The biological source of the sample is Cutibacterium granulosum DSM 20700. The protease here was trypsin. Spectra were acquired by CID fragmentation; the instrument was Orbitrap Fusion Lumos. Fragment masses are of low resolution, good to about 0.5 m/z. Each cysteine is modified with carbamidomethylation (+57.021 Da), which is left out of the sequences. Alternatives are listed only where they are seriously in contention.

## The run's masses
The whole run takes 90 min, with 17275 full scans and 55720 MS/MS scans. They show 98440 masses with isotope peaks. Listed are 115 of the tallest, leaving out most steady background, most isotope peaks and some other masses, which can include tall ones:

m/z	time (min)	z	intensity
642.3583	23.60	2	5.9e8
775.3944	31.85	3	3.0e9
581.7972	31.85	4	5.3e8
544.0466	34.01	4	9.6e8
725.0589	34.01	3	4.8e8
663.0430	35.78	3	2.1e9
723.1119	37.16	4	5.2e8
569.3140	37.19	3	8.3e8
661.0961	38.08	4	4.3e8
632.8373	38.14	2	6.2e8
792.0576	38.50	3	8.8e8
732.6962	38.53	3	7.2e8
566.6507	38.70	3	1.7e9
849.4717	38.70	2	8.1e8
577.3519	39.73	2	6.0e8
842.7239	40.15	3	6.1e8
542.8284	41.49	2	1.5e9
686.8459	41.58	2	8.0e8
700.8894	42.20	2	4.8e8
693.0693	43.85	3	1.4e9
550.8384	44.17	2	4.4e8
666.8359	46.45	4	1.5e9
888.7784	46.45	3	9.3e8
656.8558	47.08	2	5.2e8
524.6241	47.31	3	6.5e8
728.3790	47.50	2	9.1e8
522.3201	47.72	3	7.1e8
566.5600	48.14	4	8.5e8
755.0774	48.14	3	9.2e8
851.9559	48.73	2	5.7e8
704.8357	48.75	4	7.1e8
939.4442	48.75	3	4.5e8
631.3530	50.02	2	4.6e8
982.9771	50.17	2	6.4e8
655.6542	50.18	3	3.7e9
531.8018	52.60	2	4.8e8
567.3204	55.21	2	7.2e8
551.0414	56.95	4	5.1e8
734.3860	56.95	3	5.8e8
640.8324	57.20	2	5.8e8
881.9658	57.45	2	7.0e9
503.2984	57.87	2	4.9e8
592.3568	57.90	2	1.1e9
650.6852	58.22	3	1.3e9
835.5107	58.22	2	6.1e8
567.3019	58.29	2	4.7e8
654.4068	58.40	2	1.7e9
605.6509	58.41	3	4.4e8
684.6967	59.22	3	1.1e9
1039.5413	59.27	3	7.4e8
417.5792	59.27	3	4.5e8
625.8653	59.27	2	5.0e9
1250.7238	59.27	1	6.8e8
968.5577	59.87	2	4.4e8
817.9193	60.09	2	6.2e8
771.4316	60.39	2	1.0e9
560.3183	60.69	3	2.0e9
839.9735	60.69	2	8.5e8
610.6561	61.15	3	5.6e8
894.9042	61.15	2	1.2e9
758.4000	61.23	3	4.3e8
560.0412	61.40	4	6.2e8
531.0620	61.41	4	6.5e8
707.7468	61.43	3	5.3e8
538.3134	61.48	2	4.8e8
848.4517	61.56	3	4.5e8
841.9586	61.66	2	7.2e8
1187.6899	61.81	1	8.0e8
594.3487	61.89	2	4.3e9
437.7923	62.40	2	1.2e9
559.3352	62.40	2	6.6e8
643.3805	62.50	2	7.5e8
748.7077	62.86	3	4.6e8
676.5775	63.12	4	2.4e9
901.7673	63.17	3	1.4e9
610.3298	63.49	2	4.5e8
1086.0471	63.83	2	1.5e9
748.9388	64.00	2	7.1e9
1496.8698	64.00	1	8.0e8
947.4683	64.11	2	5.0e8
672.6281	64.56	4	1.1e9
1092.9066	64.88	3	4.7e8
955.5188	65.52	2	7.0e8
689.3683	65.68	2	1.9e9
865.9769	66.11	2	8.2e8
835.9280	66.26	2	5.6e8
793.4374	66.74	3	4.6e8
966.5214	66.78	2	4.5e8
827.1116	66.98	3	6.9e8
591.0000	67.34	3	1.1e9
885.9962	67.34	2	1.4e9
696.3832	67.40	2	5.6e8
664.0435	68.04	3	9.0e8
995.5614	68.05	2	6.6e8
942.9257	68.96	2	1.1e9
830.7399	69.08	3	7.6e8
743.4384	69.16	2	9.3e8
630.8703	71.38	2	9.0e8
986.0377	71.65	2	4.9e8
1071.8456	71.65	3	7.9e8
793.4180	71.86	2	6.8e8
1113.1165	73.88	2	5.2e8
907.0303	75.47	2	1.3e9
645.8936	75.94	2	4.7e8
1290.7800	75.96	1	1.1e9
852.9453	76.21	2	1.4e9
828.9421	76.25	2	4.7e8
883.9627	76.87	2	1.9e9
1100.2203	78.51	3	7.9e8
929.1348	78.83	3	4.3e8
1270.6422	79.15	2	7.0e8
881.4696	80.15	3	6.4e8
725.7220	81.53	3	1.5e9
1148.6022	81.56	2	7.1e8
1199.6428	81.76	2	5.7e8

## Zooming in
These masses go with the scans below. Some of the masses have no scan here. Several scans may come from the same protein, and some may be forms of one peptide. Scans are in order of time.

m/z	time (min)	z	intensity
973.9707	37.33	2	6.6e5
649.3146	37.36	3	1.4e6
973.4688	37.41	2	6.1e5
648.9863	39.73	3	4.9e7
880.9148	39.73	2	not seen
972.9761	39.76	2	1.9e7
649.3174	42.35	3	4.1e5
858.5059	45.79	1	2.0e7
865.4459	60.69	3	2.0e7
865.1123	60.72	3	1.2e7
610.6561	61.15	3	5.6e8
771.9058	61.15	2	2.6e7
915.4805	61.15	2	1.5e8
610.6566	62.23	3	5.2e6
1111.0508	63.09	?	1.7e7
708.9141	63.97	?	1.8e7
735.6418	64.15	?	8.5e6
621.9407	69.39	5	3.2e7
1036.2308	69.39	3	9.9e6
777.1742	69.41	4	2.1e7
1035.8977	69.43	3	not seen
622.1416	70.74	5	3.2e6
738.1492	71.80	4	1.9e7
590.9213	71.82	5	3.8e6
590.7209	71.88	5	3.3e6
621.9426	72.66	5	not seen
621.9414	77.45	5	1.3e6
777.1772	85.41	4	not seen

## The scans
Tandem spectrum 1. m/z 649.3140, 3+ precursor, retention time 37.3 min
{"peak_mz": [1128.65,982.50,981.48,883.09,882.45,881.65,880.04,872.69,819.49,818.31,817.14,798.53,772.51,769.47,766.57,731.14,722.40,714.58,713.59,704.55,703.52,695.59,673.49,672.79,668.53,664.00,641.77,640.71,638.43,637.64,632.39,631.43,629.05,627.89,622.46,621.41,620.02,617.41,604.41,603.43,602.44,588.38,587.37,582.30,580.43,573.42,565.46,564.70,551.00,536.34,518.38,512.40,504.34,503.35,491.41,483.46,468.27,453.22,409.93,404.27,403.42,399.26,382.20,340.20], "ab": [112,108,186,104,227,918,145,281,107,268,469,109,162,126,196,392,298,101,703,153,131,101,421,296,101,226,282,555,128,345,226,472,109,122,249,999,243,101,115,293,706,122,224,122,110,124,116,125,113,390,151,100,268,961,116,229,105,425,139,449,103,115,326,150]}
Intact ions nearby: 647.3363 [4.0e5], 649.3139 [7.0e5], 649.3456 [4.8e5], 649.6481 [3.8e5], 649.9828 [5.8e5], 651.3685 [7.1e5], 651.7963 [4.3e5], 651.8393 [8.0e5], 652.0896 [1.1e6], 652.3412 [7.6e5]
Fragment assignments: 404.27 y4, 409.93 y8^2+, 468.27 b5-H2O, 483.46 y9^2+, 491.41 b10^2+, 503.35 y5, 504.34 y5 13C, 602.44 y6, 603.43 y6 13C, 637.64 y12^2+, 664.00 b13-H2O^2+, 672.79 b13^2+, 695.59 y13^2+, 703.52 y7, 713.59 b14-H2O^2+, 731.14 y14^2+, 766.57 y15^2+, 817.14 y16^2+, 881.65 y17^2+, 981.48 b10, 982.50 b10 13C
Call: ALETAADHGDFN(+0.98)TVVSAAR
Estimated probability: 0.95
Protein: 1-phosphofructokinase (L860_08820, A0A9X5R0Q5)

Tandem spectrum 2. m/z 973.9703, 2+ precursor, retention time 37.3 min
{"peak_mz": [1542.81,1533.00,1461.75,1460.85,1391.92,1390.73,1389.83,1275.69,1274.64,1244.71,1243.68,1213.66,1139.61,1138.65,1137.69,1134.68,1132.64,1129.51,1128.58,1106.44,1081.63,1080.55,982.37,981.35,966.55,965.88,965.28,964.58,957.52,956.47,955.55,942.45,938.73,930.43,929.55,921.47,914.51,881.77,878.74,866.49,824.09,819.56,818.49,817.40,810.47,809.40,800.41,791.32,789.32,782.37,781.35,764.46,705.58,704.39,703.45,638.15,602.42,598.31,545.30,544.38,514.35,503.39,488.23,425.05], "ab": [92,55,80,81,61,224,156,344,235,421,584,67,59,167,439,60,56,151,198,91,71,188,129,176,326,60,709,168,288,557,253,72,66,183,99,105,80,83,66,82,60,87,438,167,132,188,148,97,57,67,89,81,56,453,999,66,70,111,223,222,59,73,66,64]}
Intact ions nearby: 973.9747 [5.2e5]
Fragment assignments: 503.39 y5, 602.42 y6, 703.45 y7, 704.39 y7 13C, 781.35 a8, 791.32 b8-H2O, 800.41 y8-H2O, 809.40 b8, 818.49 y8, 819.56 y8 13C, 866.49 b9, 881.77 y17^2+, 964.58 precursor-H2O^2+, 981.35 b10, 982.37 b10 13C, 1080.55 y10, 1081.63 y10 13C, 1128.58 b11, 1129.51 b11 13C, 1137.69 y11, 1138.65 y11 13C, 1243.68 b12, 1244.71 b12 13C, 1274.64 y12, 1460.85 y14, 1461.75 y14 13C, 1542.81 b15
Call: ALETAADHGDFN(+0.98)TVVSAAR selected as M+1
Estimated probability: 0.70
Runners-up: none of these, probability 0.30
Protein: 1-phosphofructokinase (L860_08820, A0A9X5R0Q5), if the peptide is right

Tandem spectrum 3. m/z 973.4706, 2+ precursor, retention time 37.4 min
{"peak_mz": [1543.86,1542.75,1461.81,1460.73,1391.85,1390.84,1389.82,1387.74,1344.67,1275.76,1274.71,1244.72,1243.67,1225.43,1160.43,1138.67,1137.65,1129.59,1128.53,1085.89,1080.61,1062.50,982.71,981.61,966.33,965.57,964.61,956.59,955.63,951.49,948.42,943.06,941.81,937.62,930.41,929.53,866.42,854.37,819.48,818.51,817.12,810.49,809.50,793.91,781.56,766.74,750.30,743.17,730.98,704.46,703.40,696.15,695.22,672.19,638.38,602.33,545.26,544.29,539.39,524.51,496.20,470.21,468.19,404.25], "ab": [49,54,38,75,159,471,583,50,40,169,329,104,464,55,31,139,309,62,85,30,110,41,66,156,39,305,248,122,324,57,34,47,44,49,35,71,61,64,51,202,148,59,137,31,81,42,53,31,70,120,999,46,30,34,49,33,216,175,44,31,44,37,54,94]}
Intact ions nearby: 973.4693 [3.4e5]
Same neutral mass as scan 1, at another charge and at about the same time. Shared peaks include scan 1's b10, y4, y6, y7, y14^2+ and y16^2+.
Fragment assignments: 404.25 y4, 539.39 b6-H2O, 602.33 y6, 703.40 y7, 704.46 y7 13C, 730.98 y14^2+, 781.56 a8, 809.50 b8, 810.49 b8 13C, 817.12 y16^2+, 818.51 y8, 819.48 y8 13C, 866.42 b9, 964.61 precursor-H2O^2+, 965.57 y9, 981.61 b10, 982.71 b10 13C, 1080.61 y10, 1128.53 b11, 1129.59 b11 13C, 1137.65 y11, 1138.67 y11 13C, 1243.67 b12, 1244.72 b12 13C, 1274.71 y12, 1275.76 y12 13C, 1344.67 b13, 1389.82 y13, 1390.84 y13 13C, 1460.73 y14, 1461.81 y14 13C, 1542.75 b15, 1543.86 b15 13C
Call: ALETAADHGDFN(+0.98)TVVSAAR
Estimated probability: 0.99
Protein: 1-phosphofructokinase (L860_08820, A0A9X5R0Q5)

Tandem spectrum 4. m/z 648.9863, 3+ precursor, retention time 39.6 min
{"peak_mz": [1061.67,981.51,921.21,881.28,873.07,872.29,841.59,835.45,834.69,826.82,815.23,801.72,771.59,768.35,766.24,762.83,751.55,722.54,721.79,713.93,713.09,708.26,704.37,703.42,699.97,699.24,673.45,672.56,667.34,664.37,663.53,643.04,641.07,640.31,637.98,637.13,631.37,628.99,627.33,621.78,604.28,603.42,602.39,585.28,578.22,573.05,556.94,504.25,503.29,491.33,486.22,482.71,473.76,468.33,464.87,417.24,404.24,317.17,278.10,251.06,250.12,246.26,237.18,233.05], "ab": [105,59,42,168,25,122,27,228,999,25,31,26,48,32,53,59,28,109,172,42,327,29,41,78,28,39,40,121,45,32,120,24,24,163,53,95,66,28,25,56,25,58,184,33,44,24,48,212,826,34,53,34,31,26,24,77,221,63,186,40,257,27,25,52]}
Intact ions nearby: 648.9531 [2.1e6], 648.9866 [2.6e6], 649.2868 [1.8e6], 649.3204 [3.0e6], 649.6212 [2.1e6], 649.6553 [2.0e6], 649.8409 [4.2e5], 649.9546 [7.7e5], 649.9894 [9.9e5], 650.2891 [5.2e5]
Relative to scan 1, this peptide measures about 0.98 Da lighter. Recurring here: scan 1's b10, b10^2+, b13^2+, y4, y5, y6, y7 and y17^2+.
Fragment assignments: 246.26 y2, 317.17 y3, 404.24 y4, 468.33 b5-H2O, 486.22 b5, 491.33 b10^2+, 503.29 y5, 504.25 y5 13C, 602.39 y6, 603.42 y6 13C, 621.78 b12^2+, 637.13 y12^2+, 663.53 b13-H2O^2+, 672.56 b13^2+, 703.42 y7, 704.37 y7 13C, 713.09 b14-H2O^2+, 881.28 y17^2+, 981.51 b10
Call: ALETAADHGDFNTVVSAAR
Estimated probability: 0.99
Protein: 1-phosphofructokinase (L860_08820, A0A9X5R0Q5)

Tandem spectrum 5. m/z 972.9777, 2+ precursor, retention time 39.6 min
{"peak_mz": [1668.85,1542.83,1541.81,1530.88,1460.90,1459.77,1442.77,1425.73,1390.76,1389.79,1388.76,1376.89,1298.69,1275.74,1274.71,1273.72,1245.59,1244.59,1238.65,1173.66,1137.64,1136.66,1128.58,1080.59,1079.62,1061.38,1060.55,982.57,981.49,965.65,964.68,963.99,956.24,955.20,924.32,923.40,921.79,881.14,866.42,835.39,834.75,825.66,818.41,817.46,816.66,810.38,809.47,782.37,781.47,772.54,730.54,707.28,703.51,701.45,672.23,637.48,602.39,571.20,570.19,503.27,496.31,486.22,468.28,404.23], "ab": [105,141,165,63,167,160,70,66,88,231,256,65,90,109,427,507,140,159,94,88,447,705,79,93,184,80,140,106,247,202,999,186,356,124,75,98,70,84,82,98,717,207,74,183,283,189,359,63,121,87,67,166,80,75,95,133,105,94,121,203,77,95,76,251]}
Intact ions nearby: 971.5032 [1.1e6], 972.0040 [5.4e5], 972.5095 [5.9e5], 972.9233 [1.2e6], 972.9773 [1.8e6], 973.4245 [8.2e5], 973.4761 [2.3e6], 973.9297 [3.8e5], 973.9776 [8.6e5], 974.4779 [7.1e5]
Same neutral mass as scan 4, in a different charge state and at about the same time. Shared peaks include scan 4's b5, b10, y4, y5, y6, y7, y12^2+ and y17^2+.
Fragment assignments: 404.23 y4, 468.28 b5-H2O, 486.22 b5, 503.27 y5, 602.39 y6, 637.48 y12^2+, 703.51 y7, 730.54 y14^2+, 781.47 a8, 809.47 b8, 810.38 b8 13C, 816.66 y16^2+, 866.42 b9, 881.14 y17^2+, 963.99 precursor-H2O^2+, 981.49 b10, 982.57 b10 13C, 1079.62 y10, 1080.59 y10 13C, 1128.58 b11, 1136.66 y11, 1137.64 y11 13C, 1273.72 y12, 1274.71 y12 13C, 1388.76 y13, 1389.79 y13 13C, 1425.73 b14-NH3, 1459.77 y14, 1460.90 y14 13C, 1530.88 y15, 1541.81 b15, 1542.83 b15 13C
Call: ALETAADHGDFNTVVSAAR
Estimated probability: 0.99
Protein: 1-phosphofructokinase (L860_08820, A0A9X5R0Q5)

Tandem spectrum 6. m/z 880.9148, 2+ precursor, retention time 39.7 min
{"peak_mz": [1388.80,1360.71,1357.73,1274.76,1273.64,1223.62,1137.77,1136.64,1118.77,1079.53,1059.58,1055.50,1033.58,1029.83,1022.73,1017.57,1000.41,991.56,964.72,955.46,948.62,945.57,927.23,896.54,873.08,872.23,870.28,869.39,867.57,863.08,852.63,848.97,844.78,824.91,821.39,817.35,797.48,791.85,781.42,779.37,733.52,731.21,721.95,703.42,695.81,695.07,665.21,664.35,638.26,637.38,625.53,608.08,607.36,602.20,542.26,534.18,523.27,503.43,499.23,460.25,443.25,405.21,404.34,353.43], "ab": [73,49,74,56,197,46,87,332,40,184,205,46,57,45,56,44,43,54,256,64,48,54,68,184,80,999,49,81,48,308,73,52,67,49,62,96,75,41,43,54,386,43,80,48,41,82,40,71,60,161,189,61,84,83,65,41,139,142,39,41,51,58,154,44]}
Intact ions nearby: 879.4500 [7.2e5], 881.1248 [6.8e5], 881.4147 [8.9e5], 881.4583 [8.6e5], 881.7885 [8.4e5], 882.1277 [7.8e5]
Against scan 4, the neutral mass is about 184.12 Da lighter. The peaks in common include that scan's y4, y5, y6, y7 and y12^2+. Shifted by that mass: scan 4's b10 to 797.48 (b8 here).
Fragment assignments: 404.34 y4, 405.21 y4 13C, 460.25 a5, 503.43 y5, 602.20 y6, 607.36 b6-H2O, 625.53 b6, 637.38 y12^2+, 664.35 b7-H2O, 665.21 b7-H2O 13C, 695.07 y13^2+, 703.42 y7, 779.37 b8-H2O, 797.48 b8, 817.35 y8, 872.23 precursor-H2O^2+, 964.72 y9, 1079.53 y10, 1118.77 y11-H2O, 1136.64 y11, 1137.77 y11 13C, 1273.64 y12, 1274.76 y12 13C, 1357.73 b13, 1388.80 y13
Call: ETAADHGDFNTVVSAAR
Estimated probability: 0.99
Protein: 1-phosphofructokinase (L860_08820, A0A9X5R0Q5)

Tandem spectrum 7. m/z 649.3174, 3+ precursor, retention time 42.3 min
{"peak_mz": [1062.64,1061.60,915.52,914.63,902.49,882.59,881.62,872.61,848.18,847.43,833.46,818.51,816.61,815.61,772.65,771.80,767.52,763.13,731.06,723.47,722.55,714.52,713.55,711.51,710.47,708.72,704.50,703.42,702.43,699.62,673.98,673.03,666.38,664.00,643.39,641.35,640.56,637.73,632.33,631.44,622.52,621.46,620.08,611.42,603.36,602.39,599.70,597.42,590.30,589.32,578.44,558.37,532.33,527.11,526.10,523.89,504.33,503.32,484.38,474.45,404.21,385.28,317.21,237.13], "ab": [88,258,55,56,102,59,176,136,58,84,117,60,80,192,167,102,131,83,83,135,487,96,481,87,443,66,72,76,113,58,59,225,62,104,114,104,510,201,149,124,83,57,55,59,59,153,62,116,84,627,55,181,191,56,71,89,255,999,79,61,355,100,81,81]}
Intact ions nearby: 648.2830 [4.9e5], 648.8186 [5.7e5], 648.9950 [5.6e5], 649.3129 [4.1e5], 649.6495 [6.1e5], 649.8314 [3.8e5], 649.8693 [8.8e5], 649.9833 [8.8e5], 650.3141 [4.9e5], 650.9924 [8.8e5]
Same neutral mass as scan 3, at another charge, but 5 min later. Shared peaks include scan 3's y4, y6, y8 and y14^2+.
Fragment assignments: 317.21 y3, 404.21 y4, 474.45 y9-H2O^2+, 503.32 y5, 504.33 y5 13C, 602.39 y6, 603.36 y6 13C, 622.52 b12^2+, 637.73 y12^2+, 643.39 precursor-H2O^3+, 664.00 b13-H2O^2+, 673.03 b13^2+, 713.55 b14-H2O^2+, 722.55 b14^2+, 731.06 y14^2+, 771.80 b15^2+, 815.61 b16^2+, 818.51 y8, 872.61 y17-H2O^2+, 881.62 y17^2+
Call: ALETAADHGDFN(+0.98)TVVSAAR
Estimated probability: 0.95
Protein: 1-phosphofructokinase (L860_08820, A0A9X5R0Q5)

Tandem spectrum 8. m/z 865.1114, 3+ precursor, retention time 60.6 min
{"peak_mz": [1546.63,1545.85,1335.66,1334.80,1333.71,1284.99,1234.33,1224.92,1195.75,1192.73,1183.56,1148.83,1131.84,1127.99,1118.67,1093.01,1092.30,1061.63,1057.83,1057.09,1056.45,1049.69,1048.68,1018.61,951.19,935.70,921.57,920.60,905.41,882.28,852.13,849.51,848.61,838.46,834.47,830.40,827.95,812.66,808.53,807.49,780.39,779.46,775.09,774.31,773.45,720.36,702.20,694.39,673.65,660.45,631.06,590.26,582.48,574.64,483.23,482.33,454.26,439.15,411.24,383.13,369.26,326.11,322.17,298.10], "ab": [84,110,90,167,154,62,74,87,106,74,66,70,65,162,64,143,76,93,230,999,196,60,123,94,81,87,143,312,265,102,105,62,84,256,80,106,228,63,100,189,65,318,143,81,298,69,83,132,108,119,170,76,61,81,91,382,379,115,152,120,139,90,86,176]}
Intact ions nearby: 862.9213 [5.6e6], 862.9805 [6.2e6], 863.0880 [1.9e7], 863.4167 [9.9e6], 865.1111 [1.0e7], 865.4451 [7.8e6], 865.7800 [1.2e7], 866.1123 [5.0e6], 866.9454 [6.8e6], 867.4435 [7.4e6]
Fragment assignments: 322.17 b3-H2O, 411.24 b4, 454.26 a5, 482.33 b5, 483.23 b5 13C, 590.26 y6-NH3, 631.06 b12^2+, 694.39 b7, 720.36 y7, 773.45 y15^2+, 779.46 b15-H2O^2+ or a8, 807.49 b8, 808.53 b8 13C, 830.40 y8-H2O, 905.41 y9, 920.60 b9, 921.57 b9 13C, 1018.61 y10, 1048.68 b10, 1049.69 b10 13C, 1056.45 y20^2+, 1092.30 y21^2+, 1118.67 y22-H2O^2+, 1127.99 y22^2+, 1195.75 b23^2+, 1333.71 y13, 1545.85 y15
Call: LPEAAPDLIKPN(+0.98)SVELGQLCGADGK
Estimated probability: 0.90
Protein: 1-phosphofructokinase (L860_08820, A0A9X5R0Q5)

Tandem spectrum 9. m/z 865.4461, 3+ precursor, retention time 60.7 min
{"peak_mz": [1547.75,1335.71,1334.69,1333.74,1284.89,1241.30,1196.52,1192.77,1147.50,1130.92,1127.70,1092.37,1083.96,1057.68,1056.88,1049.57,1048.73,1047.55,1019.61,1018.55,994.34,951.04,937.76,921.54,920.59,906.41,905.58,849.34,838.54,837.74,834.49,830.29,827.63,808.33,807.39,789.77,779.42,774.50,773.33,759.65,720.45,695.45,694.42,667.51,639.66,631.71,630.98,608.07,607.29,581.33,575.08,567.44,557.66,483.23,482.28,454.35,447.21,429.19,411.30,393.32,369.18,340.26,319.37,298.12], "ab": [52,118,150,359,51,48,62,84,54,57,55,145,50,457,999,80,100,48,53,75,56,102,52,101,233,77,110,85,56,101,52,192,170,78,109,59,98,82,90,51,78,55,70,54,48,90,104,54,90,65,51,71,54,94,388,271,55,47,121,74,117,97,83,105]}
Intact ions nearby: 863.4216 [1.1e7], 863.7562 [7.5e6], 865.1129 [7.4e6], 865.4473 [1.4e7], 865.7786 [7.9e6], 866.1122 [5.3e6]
Fragment assignments: 319.37 y3, 340.26 b3, 393.32 b4-H2O, 411.30 b4, 429.19 y5-H2O, 447.21 y5, 454.35 a5, 482.28 b5, 483.23 b5 13C, 607.29 y6, 630.98 b12^2+, 667.51 y13^2+, 694.42 b7, 720.45 y7, 773.33 y15^2+, 779.42 b15-H2O^2+ or a8, 807.39 b8, 827.63 y24^3+, 837.74 y16^2+, 905.58 y9, 906.41 y9 13C, 920.59 b9, 921.54 b9 13C, 937.76 b18^2+, 994.34 b19^2+, 1018.55 y10, 1019.61 y10 13C, 1048.73 b10, 1049.57 b10 13C, 1056.88 y20^2+, 1092.37 y21^2+, 1147.50 y11, 1333.74 y13, 1334.69 y13 13C
Call: LPEAAPDLIKPN(+0.98)SVELGQLCGADGK selected as M+1
Estimated probability: 0.60
Runners-up: LPEAAPDLIKPN(+0.98)SVELGQ(+0.98)LCGADGK, probability 0.20; LPEAAPDLIKPNSVELGQ(+0.98)LCGADGK selected as M+1, probability 0.10
A deamidated peptide is hard to tell from a heavier isotope of the unmodified one.
Protein: 1-phosphofructokinase (L860_08820, A0A9X5R0Q5)

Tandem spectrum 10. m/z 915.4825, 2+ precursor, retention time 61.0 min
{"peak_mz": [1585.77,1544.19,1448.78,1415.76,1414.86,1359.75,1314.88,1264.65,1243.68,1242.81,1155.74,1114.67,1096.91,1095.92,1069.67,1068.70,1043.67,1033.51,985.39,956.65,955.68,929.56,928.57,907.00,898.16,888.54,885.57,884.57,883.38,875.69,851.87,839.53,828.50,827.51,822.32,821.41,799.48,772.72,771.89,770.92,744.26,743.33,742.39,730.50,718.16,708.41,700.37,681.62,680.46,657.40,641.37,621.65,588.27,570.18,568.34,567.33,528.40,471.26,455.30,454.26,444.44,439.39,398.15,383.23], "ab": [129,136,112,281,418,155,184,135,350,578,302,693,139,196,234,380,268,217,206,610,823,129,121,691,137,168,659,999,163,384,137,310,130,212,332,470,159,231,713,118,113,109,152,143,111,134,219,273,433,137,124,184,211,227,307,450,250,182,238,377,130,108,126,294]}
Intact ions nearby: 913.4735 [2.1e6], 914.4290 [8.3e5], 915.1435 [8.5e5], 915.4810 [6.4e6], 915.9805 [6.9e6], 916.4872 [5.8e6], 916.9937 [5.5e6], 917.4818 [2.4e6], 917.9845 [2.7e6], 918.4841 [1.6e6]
Fragment assignments: 383.23 y3, 398.15 b5-H2O, 454.26 y4, 567.33 y5, 570.18 b7-H2O, 588.27 b7, 657.40 b8-H2O, 680.46 y6, 744.26 b9-H2O, 771.89 y16^2+, 821.41 y17^2+, 827.51 y7, 828.50 y7 13C, 875.69 b10, 884.57 y8, 885.57 y8 13C, 928.57 b11-H2O, 955.68 y9, 956.65 y9 13C, 985.39 b12-H2O, 1068.70 y10, 1069.67 y10 13C, 1155.74 y11, 1242.81 y12, 1243.68 y12 13C, 1414.86 y14, 1415.76 y14 13C
Call: STVGAGDSSLAGFLLAHAR
Estimated probability: 0.99
Protein: 1-phosphofructokinase (L860_08820, A0A9X5R0Q5)

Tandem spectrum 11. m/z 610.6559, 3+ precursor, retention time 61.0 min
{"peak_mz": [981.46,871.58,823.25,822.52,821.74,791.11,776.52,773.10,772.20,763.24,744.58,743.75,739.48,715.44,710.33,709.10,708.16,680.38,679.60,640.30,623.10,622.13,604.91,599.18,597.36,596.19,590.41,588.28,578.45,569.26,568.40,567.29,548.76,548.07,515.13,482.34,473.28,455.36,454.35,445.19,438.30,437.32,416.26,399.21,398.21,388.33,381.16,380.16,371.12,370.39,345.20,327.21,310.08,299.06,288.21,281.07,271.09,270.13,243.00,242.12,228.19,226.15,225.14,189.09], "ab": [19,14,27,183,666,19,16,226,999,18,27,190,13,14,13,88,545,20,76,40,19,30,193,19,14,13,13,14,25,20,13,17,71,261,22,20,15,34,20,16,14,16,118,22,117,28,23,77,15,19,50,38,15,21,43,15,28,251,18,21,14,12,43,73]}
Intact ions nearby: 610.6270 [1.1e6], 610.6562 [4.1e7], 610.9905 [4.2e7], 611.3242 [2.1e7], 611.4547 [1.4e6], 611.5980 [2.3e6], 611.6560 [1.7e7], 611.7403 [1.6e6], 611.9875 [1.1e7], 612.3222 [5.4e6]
Fragment assignments: 189.09 b2, 270.13 b3-H2O, 288.21 b3, 327.21 b4-H2O, 345.20 b4, 398.21 b5-H2O, 399.21 b5-H2O 13C, 416.26 b5, 455.36 b6-H2O, 515.13 y16^3+, 548.07 y17^3+, 578.45 y11^2+, 604.91 precursor-H2O^3+, 622.13 y12^2+, 679.60 y13^2+, 708.16 y14^2+, 743.75 y15^2+, 772.20 y16^2+, 821.74 y17^2+
Call: STVGAGDSSLAGFLLAHAR
Estimated probability: 0.99
Protein: 1-phosphofructokinase (L860_08820, A0A9X5R0Q5)

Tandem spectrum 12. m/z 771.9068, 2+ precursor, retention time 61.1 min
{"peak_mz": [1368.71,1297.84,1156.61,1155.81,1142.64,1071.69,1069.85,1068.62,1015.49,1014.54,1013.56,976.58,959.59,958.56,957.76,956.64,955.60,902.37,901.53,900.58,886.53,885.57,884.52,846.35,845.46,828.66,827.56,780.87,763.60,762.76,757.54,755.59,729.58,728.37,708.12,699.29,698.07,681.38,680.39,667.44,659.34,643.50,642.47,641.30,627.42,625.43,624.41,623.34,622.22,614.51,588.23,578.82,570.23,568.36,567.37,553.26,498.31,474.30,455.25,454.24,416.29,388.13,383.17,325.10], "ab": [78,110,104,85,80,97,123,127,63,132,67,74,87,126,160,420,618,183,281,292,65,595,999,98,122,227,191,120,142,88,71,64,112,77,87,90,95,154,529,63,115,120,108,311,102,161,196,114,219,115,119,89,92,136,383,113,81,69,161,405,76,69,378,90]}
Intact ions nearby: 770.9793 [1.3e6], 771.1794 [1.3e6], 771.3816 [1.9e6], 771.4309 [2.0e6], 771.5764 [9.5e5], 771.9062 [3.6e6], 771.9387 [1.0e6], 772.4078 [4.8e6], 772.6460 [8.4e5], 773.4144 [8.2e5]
Against scan 10, this peptide measures about 287.15 Da lighter. The two peak together, so the shorter may have broken off the longer in the ion source. Recurring here: scan 10's y4, y5, y6, y7, y8, y9, y10 and y11. Shifted by that mass: scan 10's b10 to 588.23 (b7 here).
Fragment assignments: 383.17 y3, 388.13 b5, 454.24 y4, 455.25 y4 13C, 567.37 y5, 568.36 y5 13C, 570.23 b7-H2O, 588.23 b7, 641.30 b8-H2O, 642.47 b8-H2O 13C, 659.34 b8, 680.39 y6, 681.38 y6 13C, 708.12 y14^2+, 762.76 precursor-H2O^2+, 827.56 y7, 845.46 b10-H2O, 884.52 y8, 885.57 y8 13C, 955.60 y9, 956.64 y9 13C, 976.58 b11, 1068.62 y10, 1142.64 b13-H2O, 1155.81 y11, 1368.71 b15
Call: GAGDSSLAGFLLAHAR
Estimated probability: 0.99
Protein: 1-phosphofructokinase (L860_08820, A0A9X5R0Q5)

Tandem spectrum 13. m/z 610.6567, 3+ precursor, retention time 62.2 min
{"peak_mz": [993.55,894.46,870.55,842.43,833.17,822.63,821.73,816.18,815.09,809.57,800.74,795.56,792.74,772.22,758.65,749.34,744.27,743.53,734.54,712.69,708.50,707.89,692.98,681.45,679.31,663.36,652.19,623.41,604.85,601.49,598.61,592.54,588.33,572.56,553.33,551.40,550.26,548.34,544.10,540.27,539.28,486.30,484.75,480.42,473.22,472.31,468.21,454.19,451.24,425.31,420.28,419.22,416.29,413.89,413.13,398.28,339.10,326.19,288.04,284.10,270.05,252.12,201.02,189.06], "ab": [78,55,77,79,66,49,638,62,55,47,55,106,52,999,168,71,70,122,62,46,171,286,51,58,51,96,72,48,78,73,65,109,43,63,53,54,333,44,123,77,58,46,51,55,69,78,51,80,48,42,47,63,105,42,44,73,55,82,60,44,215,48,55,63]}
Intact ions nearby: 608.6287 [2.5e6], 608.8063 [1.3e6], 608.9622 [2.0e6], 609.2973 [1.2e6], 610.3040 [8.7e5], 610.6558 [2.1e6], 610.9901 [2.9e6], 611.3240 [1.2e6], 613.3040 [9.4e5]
Same neutral mass as scan 10, at another charge. Recurring here: scan 10's b7, y4, y16^2+ and y17^2+.
Fragment assignments: 189.06 b2, 270.05 b3-H2O, 288.04 b3, 416.29 b5, 454.19 y4, 550.26 y5-NH3, 551.40 y5-NH3 13C, 588.33 b7, 663.36 y6-NH3, 707.89 y14^2+, 743.53 y15^2+, 772.22 y16^2+, 821.73 y17^2+
Call: STVGAGDSSLAGFLLAHAR
Estimated probability: 0.99
Protein: 1-phosphofructokinase (L860_08820, A0A9X5R0Q5)

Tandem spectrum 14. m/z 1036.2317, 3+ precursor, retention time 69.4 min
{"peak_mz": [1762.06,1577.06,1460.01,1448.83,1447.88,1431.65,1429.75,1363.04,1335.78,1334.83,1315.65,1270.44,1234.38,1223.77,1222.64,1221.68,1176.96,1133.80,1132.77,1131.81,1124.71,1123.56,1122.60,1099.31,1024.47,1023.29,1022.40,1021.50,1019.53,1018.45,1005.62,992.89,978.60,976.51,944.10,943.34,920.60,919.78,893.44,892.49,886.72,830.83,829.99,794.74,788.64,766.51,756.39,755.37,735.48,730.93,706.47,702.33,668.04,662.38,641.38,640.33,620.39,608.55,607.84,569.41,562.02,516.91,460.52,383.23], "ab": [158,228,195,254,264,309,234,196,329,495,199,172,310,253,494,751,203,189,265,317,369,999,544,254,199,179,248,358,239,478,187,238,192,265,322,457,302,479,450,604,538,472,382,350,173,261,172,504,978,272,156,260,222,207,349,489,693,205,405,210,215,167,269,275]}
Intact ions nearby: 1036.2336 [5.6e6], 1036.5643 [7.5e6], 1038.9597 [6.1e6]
Fragment assignments: 383.23 y3, 562.02 y9^2+, 569.41 y4, 640.33 y5, 668.04 y11^2+, 702.33 b13^2+, 706.47 b6, 730.93 b14^2+, 755.37 y6, 756.39 y6 13C, 766.51 b15^2+, 788.64 y14^2+, 830.83 b17^2+, 892.49 y7, 1005.62 a9, 1021.50 y8, 1022.40 y8 13C, 1099.31 b22-H2O^2+, 1122.60 y9, 1176.96 b23^2+, 1221.68 y10, 1222.64 y10 13C, 1234.38 b24^2+, 1334.83 y11, 1335.78 y11 13C, 1363.04 b26^2+, 1429.75 y12-H2O, 1431.65 b27^2+, 1447.88 y12, 1448.83 y12 13C
Call: RLHGIEN(+0.98)VLVTLGGAGALLVTEHDAWHAR
Estimated probability: 0.85
Runners-up: none of these, probability 0.15
Protein: 1-phosphofructokinase (L860_08820, A0A9X5R0Q5)

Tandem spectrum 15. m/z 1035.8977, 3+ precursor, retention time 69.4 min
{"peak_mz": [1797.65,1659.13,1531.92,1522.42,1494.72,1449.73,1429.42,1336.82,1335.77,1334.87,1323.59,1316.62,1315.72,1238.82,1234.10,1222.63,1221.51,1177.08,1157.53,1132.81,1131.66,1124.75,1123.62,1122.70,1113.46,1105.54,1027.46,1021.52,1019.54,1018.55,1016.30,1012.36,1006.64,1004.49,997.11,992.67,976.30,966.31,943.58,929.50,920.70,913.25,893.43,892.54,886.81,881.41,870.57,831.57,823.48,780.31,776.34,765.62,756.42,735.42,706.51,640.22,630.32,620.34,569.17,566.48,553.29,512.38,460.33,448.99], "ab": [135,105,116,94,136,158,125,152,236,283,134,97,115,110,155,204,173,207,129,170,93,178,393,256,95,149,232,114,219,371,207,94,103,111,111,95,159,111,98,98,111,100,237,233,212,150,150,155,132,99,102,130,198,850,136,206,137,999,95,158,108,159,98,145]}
Compared with scan 14, the neutral mass is about 1.00 Da lighter. Shared peaks include scan 14's b6, b24^2+, y5, y7, y8, y9, y10 and y11.
Fragment assignments: 460.33 b8^2+, 566.48 b10^2+, 640.22 y5, 706.51 b6, 881.41 y17^2+, 886.81 b18^2+, 892.54 y7, 992.67 b20^2+, 1004.49 y8-NH3, 1021.52 y8, 1105.54 y9-NH3, 1122.70 y9, 1131.66 b10, 1221.51 y10, 1234.10 b24^2+, 1334.87 y11, 1335.77 y11 13C, 1659.13 b17
Call: RLHGIENVLVTLGGAGALLVTEHDAWHAR
Estimated probability: 0.99
Protein: 1-phosphofructokinase (L860_08820, A0A9X5R0Q5)

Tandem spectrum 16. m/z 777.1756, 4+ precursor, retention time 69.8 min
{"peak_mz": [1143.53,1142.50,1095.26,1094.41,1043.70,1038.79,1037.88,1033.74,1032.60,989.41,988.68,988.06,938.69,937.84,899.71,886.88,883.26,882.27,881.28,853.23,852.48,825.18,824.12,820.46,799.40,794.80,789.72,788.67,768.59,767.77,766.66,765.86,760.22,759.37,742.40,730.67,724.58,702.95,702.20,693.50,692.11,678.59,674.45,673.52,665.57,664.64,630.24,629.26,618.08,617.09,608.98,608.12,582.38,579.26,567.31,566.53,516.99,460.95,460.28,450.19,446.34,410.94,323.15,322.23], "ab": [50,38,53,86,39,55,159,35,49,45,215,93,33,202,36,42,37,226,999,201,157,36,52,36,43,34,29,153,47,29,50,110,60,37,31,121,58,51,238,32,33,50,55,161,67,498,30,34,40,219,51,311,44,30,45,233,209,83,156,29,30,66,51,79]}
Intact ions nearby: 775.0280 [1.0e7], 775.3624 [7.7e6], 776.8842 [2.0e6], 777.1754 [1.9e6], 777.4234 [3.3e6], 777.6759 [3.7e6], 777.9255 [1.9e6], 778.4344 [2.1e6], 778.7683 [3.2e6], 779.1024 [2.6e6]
The same neutral mass as scan 15, at another charge and at about the same time. Shared peaks include that scan's b8^2+, b10^2+ and y17^2+.
Fragment assignments: 446.34 b4-H2O, 460.28 b8^2+, 516.99 b9^2+, 566.53 b10^2+, 608.12 b11-H2O^2+, 617.09 b11^2+, 664.64 b12-H2O^2+, 673.52 b12^2+, 702.20 b13^2+, 730.67 b14^2+, 765.86 b15^2+, 788.67 y14^2+, 820.46 b7, 824.12 y15^2+, 852.48 y16^2+, 881.28 y17^2+, 937.84 y18^2+, 988.06 y19^2+, 1032.60 b9, 1033.74 b9 13C, 1037.88 y20^2+, 1094.41 y21^2+
Call: RLHGIENVLVTLGGAGALLVTEHDAWHAR
Estimated probability: 0.99
Protein: 1-phosphofructokinase (L860_08820, A0A9X5R0Q5)

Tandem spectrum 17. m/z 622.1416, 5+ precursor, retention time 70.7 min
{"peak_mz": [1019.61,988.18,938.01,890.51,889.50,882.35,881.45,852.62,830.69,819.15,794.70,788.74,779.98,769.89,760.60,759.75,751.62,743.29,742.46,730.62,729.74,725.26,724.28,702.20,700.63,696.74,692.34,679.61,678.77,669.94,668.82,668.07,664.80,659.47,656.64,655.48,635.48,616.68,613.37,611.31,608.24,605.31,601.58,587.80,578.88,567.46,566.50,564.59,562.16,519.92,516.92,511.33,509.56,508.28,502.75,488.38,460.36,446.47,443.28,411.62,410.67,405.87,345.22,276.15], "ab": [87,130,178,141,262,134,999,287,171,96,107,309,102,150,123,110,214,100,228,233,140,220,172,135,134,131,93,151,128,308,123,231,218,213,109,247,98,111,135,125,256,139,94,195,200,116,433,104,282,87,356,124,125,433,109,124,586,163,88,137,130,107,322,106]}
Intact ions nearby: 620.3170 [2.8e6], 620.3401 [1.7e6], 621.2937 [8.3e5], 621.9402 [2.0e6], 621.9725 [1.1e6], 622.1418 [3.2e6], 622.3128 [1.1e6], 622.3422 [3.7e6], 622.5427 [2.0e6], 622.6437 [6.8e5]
Fragment assignments: 460.36 b8^2+, 516.92 b9^2+, 566.50 b10^2+, 702.20 b13^2+, 730.62 b14^2+, 788.74 y14^2+, 794.70 b16^2+, 852.62 y16^2+, 988.18 y19^2+
Call: RLHGIENVLVTLGGAGALLVTEHDAWHAR selected as M+1
Estimated probability: 0.80
Runners-up: none of these, probability 0.20
Protein: 1-phosphofructokinase (L860_08820, A0A9X5R0Q5), if the peptide is right

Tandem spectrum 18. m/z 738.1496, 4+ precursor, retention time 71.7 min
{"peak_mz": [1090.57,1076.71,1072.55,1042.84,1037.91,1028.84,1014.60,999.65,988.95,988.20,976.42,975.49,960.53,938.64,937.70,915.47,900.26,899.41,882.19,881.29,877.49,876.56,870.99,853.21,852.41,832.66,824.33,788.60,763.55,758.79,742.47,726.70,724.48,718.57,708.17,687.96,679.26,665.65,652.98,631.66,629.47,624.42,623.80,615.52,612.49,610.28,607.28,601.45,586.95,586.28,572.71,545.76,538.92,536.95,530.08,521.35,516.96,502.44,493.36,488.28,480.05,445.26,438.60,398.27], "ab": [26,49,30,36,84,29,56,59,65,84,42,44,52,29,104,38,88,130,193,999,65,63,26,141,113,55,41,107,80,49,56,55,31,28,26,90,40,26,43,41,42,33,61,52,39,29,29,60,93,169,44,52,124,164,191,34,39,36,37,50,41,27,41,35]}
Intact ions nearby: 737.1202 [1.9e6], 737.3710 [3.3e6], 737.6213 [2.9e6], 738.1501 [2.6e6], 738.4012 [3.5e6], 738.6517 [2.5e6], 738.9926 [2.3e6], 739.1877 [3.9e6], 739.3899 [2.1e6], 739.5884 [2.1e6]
Relative to scan 16, this peptide measures about 156.10 Da lighter. The peaks in common include scan 16's y14^2+, y16^2+, y17^2+, y18^2+, y19^2+ and y20^2+. Shifted by that mass, divided by the ion's charge: scan 16's b9 to 876.56 (b8 here), b11^2+ to 538.92 (b10^2+ here), b15^2+ to 687.96 (b14^2+ here).
Fragment assignments: 538.92 b10^2+, 687.96 b14^2+, 763.55 b7, 788.60 y14^2+, 852.41 y16^2+, 876.56 b8, 881.29 y17^2+, 937.70 y18^2+, 975.49 b9, 988.20 y19^2+, 1037.91 y20^2+, 1076.71 b10
Call: LHGIENVLVTLGGAGALLVTEHDAWHAR
Estimated probability: 0.90
Protein: 1-phosphofructokinase (L860_08820, A0A9X5R0Q5)

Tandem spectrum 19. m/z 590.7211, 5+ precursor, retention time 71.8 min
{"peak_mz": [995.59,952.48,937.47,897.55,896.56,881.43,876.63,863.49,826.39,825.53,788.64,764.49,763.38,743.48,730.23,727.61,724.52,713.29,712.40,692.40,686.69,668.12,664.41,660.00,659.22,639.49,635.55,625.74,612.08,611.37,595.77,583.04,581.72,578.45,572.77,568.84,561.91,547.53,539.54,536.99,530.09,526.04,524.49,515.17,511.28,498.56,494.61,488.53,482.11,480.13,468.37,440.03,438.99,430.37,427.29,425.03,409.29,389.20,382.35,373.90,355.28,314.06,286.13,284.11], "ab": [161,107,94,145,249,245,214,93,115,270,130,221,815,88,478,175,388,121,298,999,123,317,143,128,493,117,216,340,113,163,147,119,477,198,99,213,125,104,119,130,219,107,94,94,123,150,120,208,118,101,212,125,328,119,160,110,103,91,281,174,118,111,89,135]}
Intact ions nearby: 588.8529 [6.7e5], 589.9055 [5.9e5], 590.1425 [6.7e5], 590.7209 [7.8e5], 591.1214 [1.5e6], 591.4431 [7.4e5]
Against scan 16, this peptide measures about 156.10 Da lighter. Recurring here: scan 16's y18^2+. Shifted by that mass, divided by the ion's charge: scan 16's b7 to 664.41 (b6 here), b8^2+ to 382.35 (b7^2+ here), b9^2+ to 438.99 (b8^2+ here), b10^2+ to 488.53 (b9^2+ here).
Fragment assignments: 382.35 b7^2+, 438.99 b8^2+, 488.53 b9^2+, 625.74 y18^3+, 659.22 y19^3+, 664.41 b6, 668.12 y11^2+, 692.40 y20^3+, 724.52 y12^2+, 763.38 b7, 764.49 b7 13C, 937.47 y18^2+
Call: LHGIENVLVTLGGAGALLVTEHDAWHAR
Estimated probability: 0.90
Protein: 1-phosphofructokinase (L860_08820, A0A9X5R0Q5)

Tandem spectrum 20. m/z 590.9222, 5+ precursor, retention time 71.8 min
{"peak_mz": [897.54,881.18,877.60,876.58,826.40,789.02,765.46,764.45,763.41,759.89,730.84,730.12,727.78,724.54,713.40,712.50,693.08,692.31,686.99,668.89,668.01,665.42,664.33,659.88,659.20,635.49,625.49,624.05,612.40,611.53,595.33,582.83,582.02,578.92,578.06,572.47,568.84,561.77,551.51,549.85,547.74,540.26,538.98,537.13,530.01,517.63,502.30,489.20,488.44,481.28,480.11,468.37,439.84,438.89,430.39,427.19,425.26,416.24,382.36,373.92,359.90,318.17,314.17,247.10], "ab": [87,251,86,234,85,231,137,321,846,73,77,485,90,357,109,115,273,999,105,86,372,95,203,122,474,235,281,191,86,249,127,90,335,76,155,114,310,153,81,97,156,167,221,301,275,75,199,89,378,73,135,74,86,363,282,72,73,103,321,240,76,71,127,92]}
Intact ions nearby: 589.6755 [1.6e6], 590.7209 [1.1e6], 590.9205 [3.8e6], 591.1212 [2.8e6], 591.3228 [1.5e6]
Fragment assignments: 382.36 b7^2+, 438.89 b8^2+, 488.44 b9^2+, 538.98 b10^2+, 568.84 y16^3+, 595.33 b11^2+, 611.53 y10^2+, 624.05 b12^2+, 659.20 y19^3+, 664.33 b6, 665.42 b6 13C, 668.01 y11^2+, 692.31 y20^3+, 724.54 y12^2+, 730.12 y21^3+, 759.89 y13^2+, 763.41 b7, 764.45 b7 13C, 876.58 b8, 877.60 b8 13C, 881.18 y17^2+
Call: LHGIENVLVTLGGAGALLVTEHDAWHAR selected as M+1
Estimated probability: 0.99
Protein: 1-phosphofructokinase (L860_08820, A0A9X5R0Q5)

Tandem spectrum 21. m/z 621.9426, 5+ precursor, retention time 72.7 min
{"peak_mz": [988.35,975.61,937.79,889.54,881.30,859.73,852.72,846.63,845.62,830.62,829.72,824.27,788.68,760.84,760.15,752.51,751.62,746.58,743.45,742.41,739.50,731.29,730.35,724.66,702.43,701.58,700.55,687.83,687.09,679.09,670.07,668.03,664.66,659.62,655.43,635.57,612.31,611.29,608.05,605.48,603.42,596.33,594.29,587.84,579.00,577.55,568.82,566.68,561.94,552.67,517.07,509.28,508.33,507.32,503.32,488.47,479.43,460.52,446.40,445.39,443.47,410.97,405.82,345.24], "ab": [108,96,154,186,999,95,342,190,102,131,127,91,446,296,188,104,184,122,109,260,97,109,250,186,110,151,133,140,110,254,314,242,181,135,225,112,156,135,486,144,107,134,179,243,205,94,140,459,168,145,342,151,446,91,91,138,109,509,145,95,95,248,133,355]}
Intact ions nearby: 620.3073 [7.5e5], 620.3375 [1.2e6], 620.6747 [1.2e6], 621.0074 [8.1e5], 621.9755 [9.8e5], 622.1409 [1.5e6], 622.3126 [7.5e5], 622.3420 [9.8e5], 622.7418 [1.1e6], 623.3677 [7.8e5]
Same neutral mass as scan 16, in a different charge state, but 3 min later. Shared peaks include scan 16's b9^2+, b10^2+, y14^2+, y15^2+, y16^2+, y17^2+, y18^2+ and y19^2+.
Fragment assignments: 410.97 b7^2+, 460.52 b8^2+, 517.07 b9^2+, 566.68 b10^2+, 788.68 y14^2+, 824.27 y15^2+, 852.72 y16^2+, 881.30 y17^2+, 937.79 y18^2+, 988.35 y19^2+
Call: RLHGIENVLVTLGGAGALLVTEHDAWHAR
Estimated probability: 0.99
Protein: 1-phosphofructokinase (L860_08820, A0A9X5R0Q5)

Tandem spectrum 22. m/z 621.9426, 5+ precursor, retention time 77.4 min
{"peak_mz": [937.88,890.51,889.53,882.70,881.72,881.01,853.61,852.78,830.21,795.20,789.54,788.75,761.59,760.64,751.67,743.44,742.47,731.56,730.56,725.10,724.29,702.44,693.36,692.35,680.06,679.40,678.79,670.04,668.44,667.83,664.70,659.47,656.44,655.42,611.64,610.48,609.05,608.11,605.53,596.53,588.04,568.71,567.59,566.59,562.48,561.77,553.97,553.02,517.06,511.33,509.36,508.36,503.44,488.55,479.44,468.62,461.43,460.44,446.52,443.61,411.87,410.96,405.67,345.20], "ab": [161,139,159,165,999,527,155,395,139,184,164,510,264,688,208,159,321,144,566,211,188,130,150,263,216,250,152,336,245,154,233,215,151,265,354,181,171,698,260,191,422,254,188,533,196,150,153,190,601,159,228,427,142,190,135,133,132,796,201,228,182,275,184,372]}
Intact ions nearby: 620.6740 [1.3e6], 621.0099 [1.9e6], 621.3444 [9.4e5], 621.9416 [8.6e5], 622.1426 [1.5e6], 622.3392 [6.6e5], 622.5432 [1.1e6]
The same precursor as scan 21, but 5 min later. The peaks in common include scan 21's b7^2+, b8^2+, b9^2+, b10^2+, y14^2+, y16^2+ and y17^2+.
Fragment assignments: 410.96 b7^2+, 460.44 b8^2+, 517.06 b9^2+, 566.59 b10^2+, 730.56 b14^2+, 788.75 y14^2+, 830.21 b17^2+, 852.78 y16^2+, 881.01 y17^2+
Call: RLHGIENVLVTLGGAGALLVTEHDAWHAR
Estimated probability: 0.99
Protein: 1-phosphofructokinase (L860_08820, A0A9X5R0Q5)

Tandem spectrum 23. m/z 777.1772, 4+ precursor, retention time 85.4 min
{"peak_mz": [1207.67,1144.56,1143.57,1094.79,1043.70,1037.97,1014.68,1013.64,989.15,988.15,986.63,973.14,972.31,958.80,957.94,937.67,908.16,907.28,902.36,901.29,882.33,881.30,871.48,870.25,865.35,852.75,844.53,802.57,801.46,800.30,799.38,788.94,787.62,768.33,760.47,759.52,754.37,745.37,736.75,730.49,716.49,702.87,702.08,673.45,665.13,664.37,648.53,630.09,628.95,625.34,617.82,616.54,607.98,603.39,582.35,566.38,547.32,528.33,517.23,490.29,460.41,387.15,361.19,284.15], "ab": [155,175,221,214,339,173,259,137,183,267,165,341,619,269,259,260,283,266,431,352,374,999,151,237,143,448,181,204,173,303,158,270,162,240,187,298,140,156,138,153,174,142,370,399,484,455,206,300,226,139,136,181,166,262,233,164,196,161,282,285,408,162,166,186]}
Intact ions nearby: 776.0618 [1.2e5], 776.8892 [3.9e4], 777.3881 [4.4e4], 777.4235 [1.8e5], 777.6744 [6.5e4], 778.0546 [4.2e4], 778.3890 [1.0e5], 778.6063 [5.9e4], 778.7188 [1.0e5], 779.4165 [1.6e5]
The same neutral mass as scan 21, in a different charge state, but 13 min later. The peaks in common include scan 21's b8^2+, b10^2+, y16^2+, y17^2+, y18^2+ and y19^2+.
Fragment assignments: 460.41 b8^2+, 566.38 b10^2+, 673.45 b12^2+, 702.08 b13^2+, 730.49 b14^2+, 852.75 y16^2+, 881.30 y17^2+, 937.67 y18^2+, 988.15 y19^2+, 1014.68 b9-H2O, 1037.97 y20^2+, 1143.57 y22^2+
Call: RLHGIENVLVTLGGAGALLVTEHDAWHAR
Estimated probability: 0.90
Protein: 1-phosphofructokinase (L860_08820, A0A9X5R0Q5)

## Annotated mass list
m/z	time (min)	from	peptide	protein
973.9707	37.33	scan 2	ALETAADHGDFN(+0.98)TVVSAAR selected as M+1 (uncertain)	1-phosphofructokinase (A0A9X5R0Q5), if the peptide is right
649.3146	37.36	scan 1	ALETAADHGDFN(+0.98)TVVSAAR	1-phosphofructokinase (A0A9X5R0Q5)
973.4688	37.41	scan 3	ALETAADHGDFN(+0.98)TVVSAAR	1-phosphofructokinase (A0A9X5R0Q5)
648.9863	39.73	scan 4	ALETAADHGDFNTVVSAAR	1-phosphofructokinase (A0A9X5R0Q5)
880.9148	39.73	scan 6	ETAADHGDFNTVVSAAR	1-phosphofructokinase (A0A9X5R0Q5)
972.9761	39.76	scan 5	ALETAADHGDFNTVVSAAR	1-phosphofructokinase (A0A9X5R0Q5)
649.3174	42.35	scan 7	ALETAADHGDFN(+0.98)TVVSAAR	1-phosphofructokinase (A0A9X5R0Q5)
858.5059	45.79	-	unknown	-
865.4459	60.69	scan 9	LPEAAPDLIKPN(+0.98)SVELGQLCGADGK selected as M+1 (uncertain)	1-phosphofructokinase (A0A9X5R0Q5)
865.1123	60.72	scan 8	LPEAAPDLIKPN(+0.98)SVELGQLCGADGK	1-phosphofructokinase (A0A9X5R0Q5)
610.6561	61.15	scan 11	STVGAGDSSLAGFLLAHAR	1-phosphofructokinase (A0A9X5R0Q5)
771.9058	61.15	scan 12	GAGDSSLAGFLLAHAR	1-phosphofructokinase (A0A9X5R0Q5)
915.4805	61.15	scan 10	STVGAGDSSLAGFLLAHAR	1-phosphofructokinase (A0A9X5R0Q5)
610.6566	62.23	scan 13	STVGAGDSSLAGFLLAHAR	1-phosphofructokinase (A0A9X5R0Q5)
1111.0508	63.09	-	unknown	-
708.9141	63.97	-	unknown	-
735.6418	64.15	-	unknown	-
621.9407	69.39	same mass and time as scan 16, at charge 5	RLHGIENVLVTLGGAGALLVTEHDAWHAR	1-phosphofructokinase (A0A9X5R0Q5)
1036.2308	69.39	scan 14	RLHGIEN(+0.98)VLVTLGGAGALLVTEHDAWHAR	1-phosphofructokinase (A0A9X5R0Q5)
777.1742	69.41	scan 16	RLHGIENVLVTLGGAGALLVTEHDAWHAR	1-phosphofructokinase (A0A9X5R0Q5)
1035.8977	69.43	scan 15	RLHGIENVLVTLGGAGALLVTEHDAWHAR	1-phosphofructokinase (A0A9X5R0Q5)
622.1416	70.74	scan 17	RLHGIENVLVTLGGAGALLVTEHDAWHAR selected as M+1 (uncertain)	1-phosphofructokinase (A0A9X5R0Q5), if the peptide is right
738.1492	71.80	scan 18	LHGIENVLVTLGGAGALLVTEHDAWHAR	1-phosphofructokinase (A0A9X5R0Q5)
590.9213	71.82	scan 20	LHGIENVLVTLGGAGALLVTEHDAWHAR selected as M+1	1-phosphofructokinase (A0A9X5R0Q5)
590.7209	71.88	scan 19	LHGIENVLVTLGGAGALLVTEHDAWHAR	1-phosphofructokinase (A0A9X5R0Q5)
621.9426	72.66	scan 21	RLHGIENVLVTLGGAGALLVTEHDAWHAR	1-phosphofructokinase (A0A9X5R0Q5)
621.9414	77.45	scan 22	RLHGIENVLVTLGGAGALLVTEHDAWHAR	1-phosphofructokinase (A0A9X5R0Q5)
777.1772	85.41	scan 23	RLHGIENVLVTLGGAGALLVTEHDAWHAR	1-phosphofructokinase (A0A9X5R0Q5)

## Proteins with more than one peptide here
- Scans 1, 3, 4, 5, 6, 7, 8, 9, 10, 11, 12, 13, 14, 15, 16, 18, 19, 20, 21, 22 and 23: 7 peptides of 1-phosphofructokinase (L860_08820, A0A9X5R0Q5). These scans cover residues 176-248 and 256-274 of its 316 residues. Scans 2 and 17 may belong here too.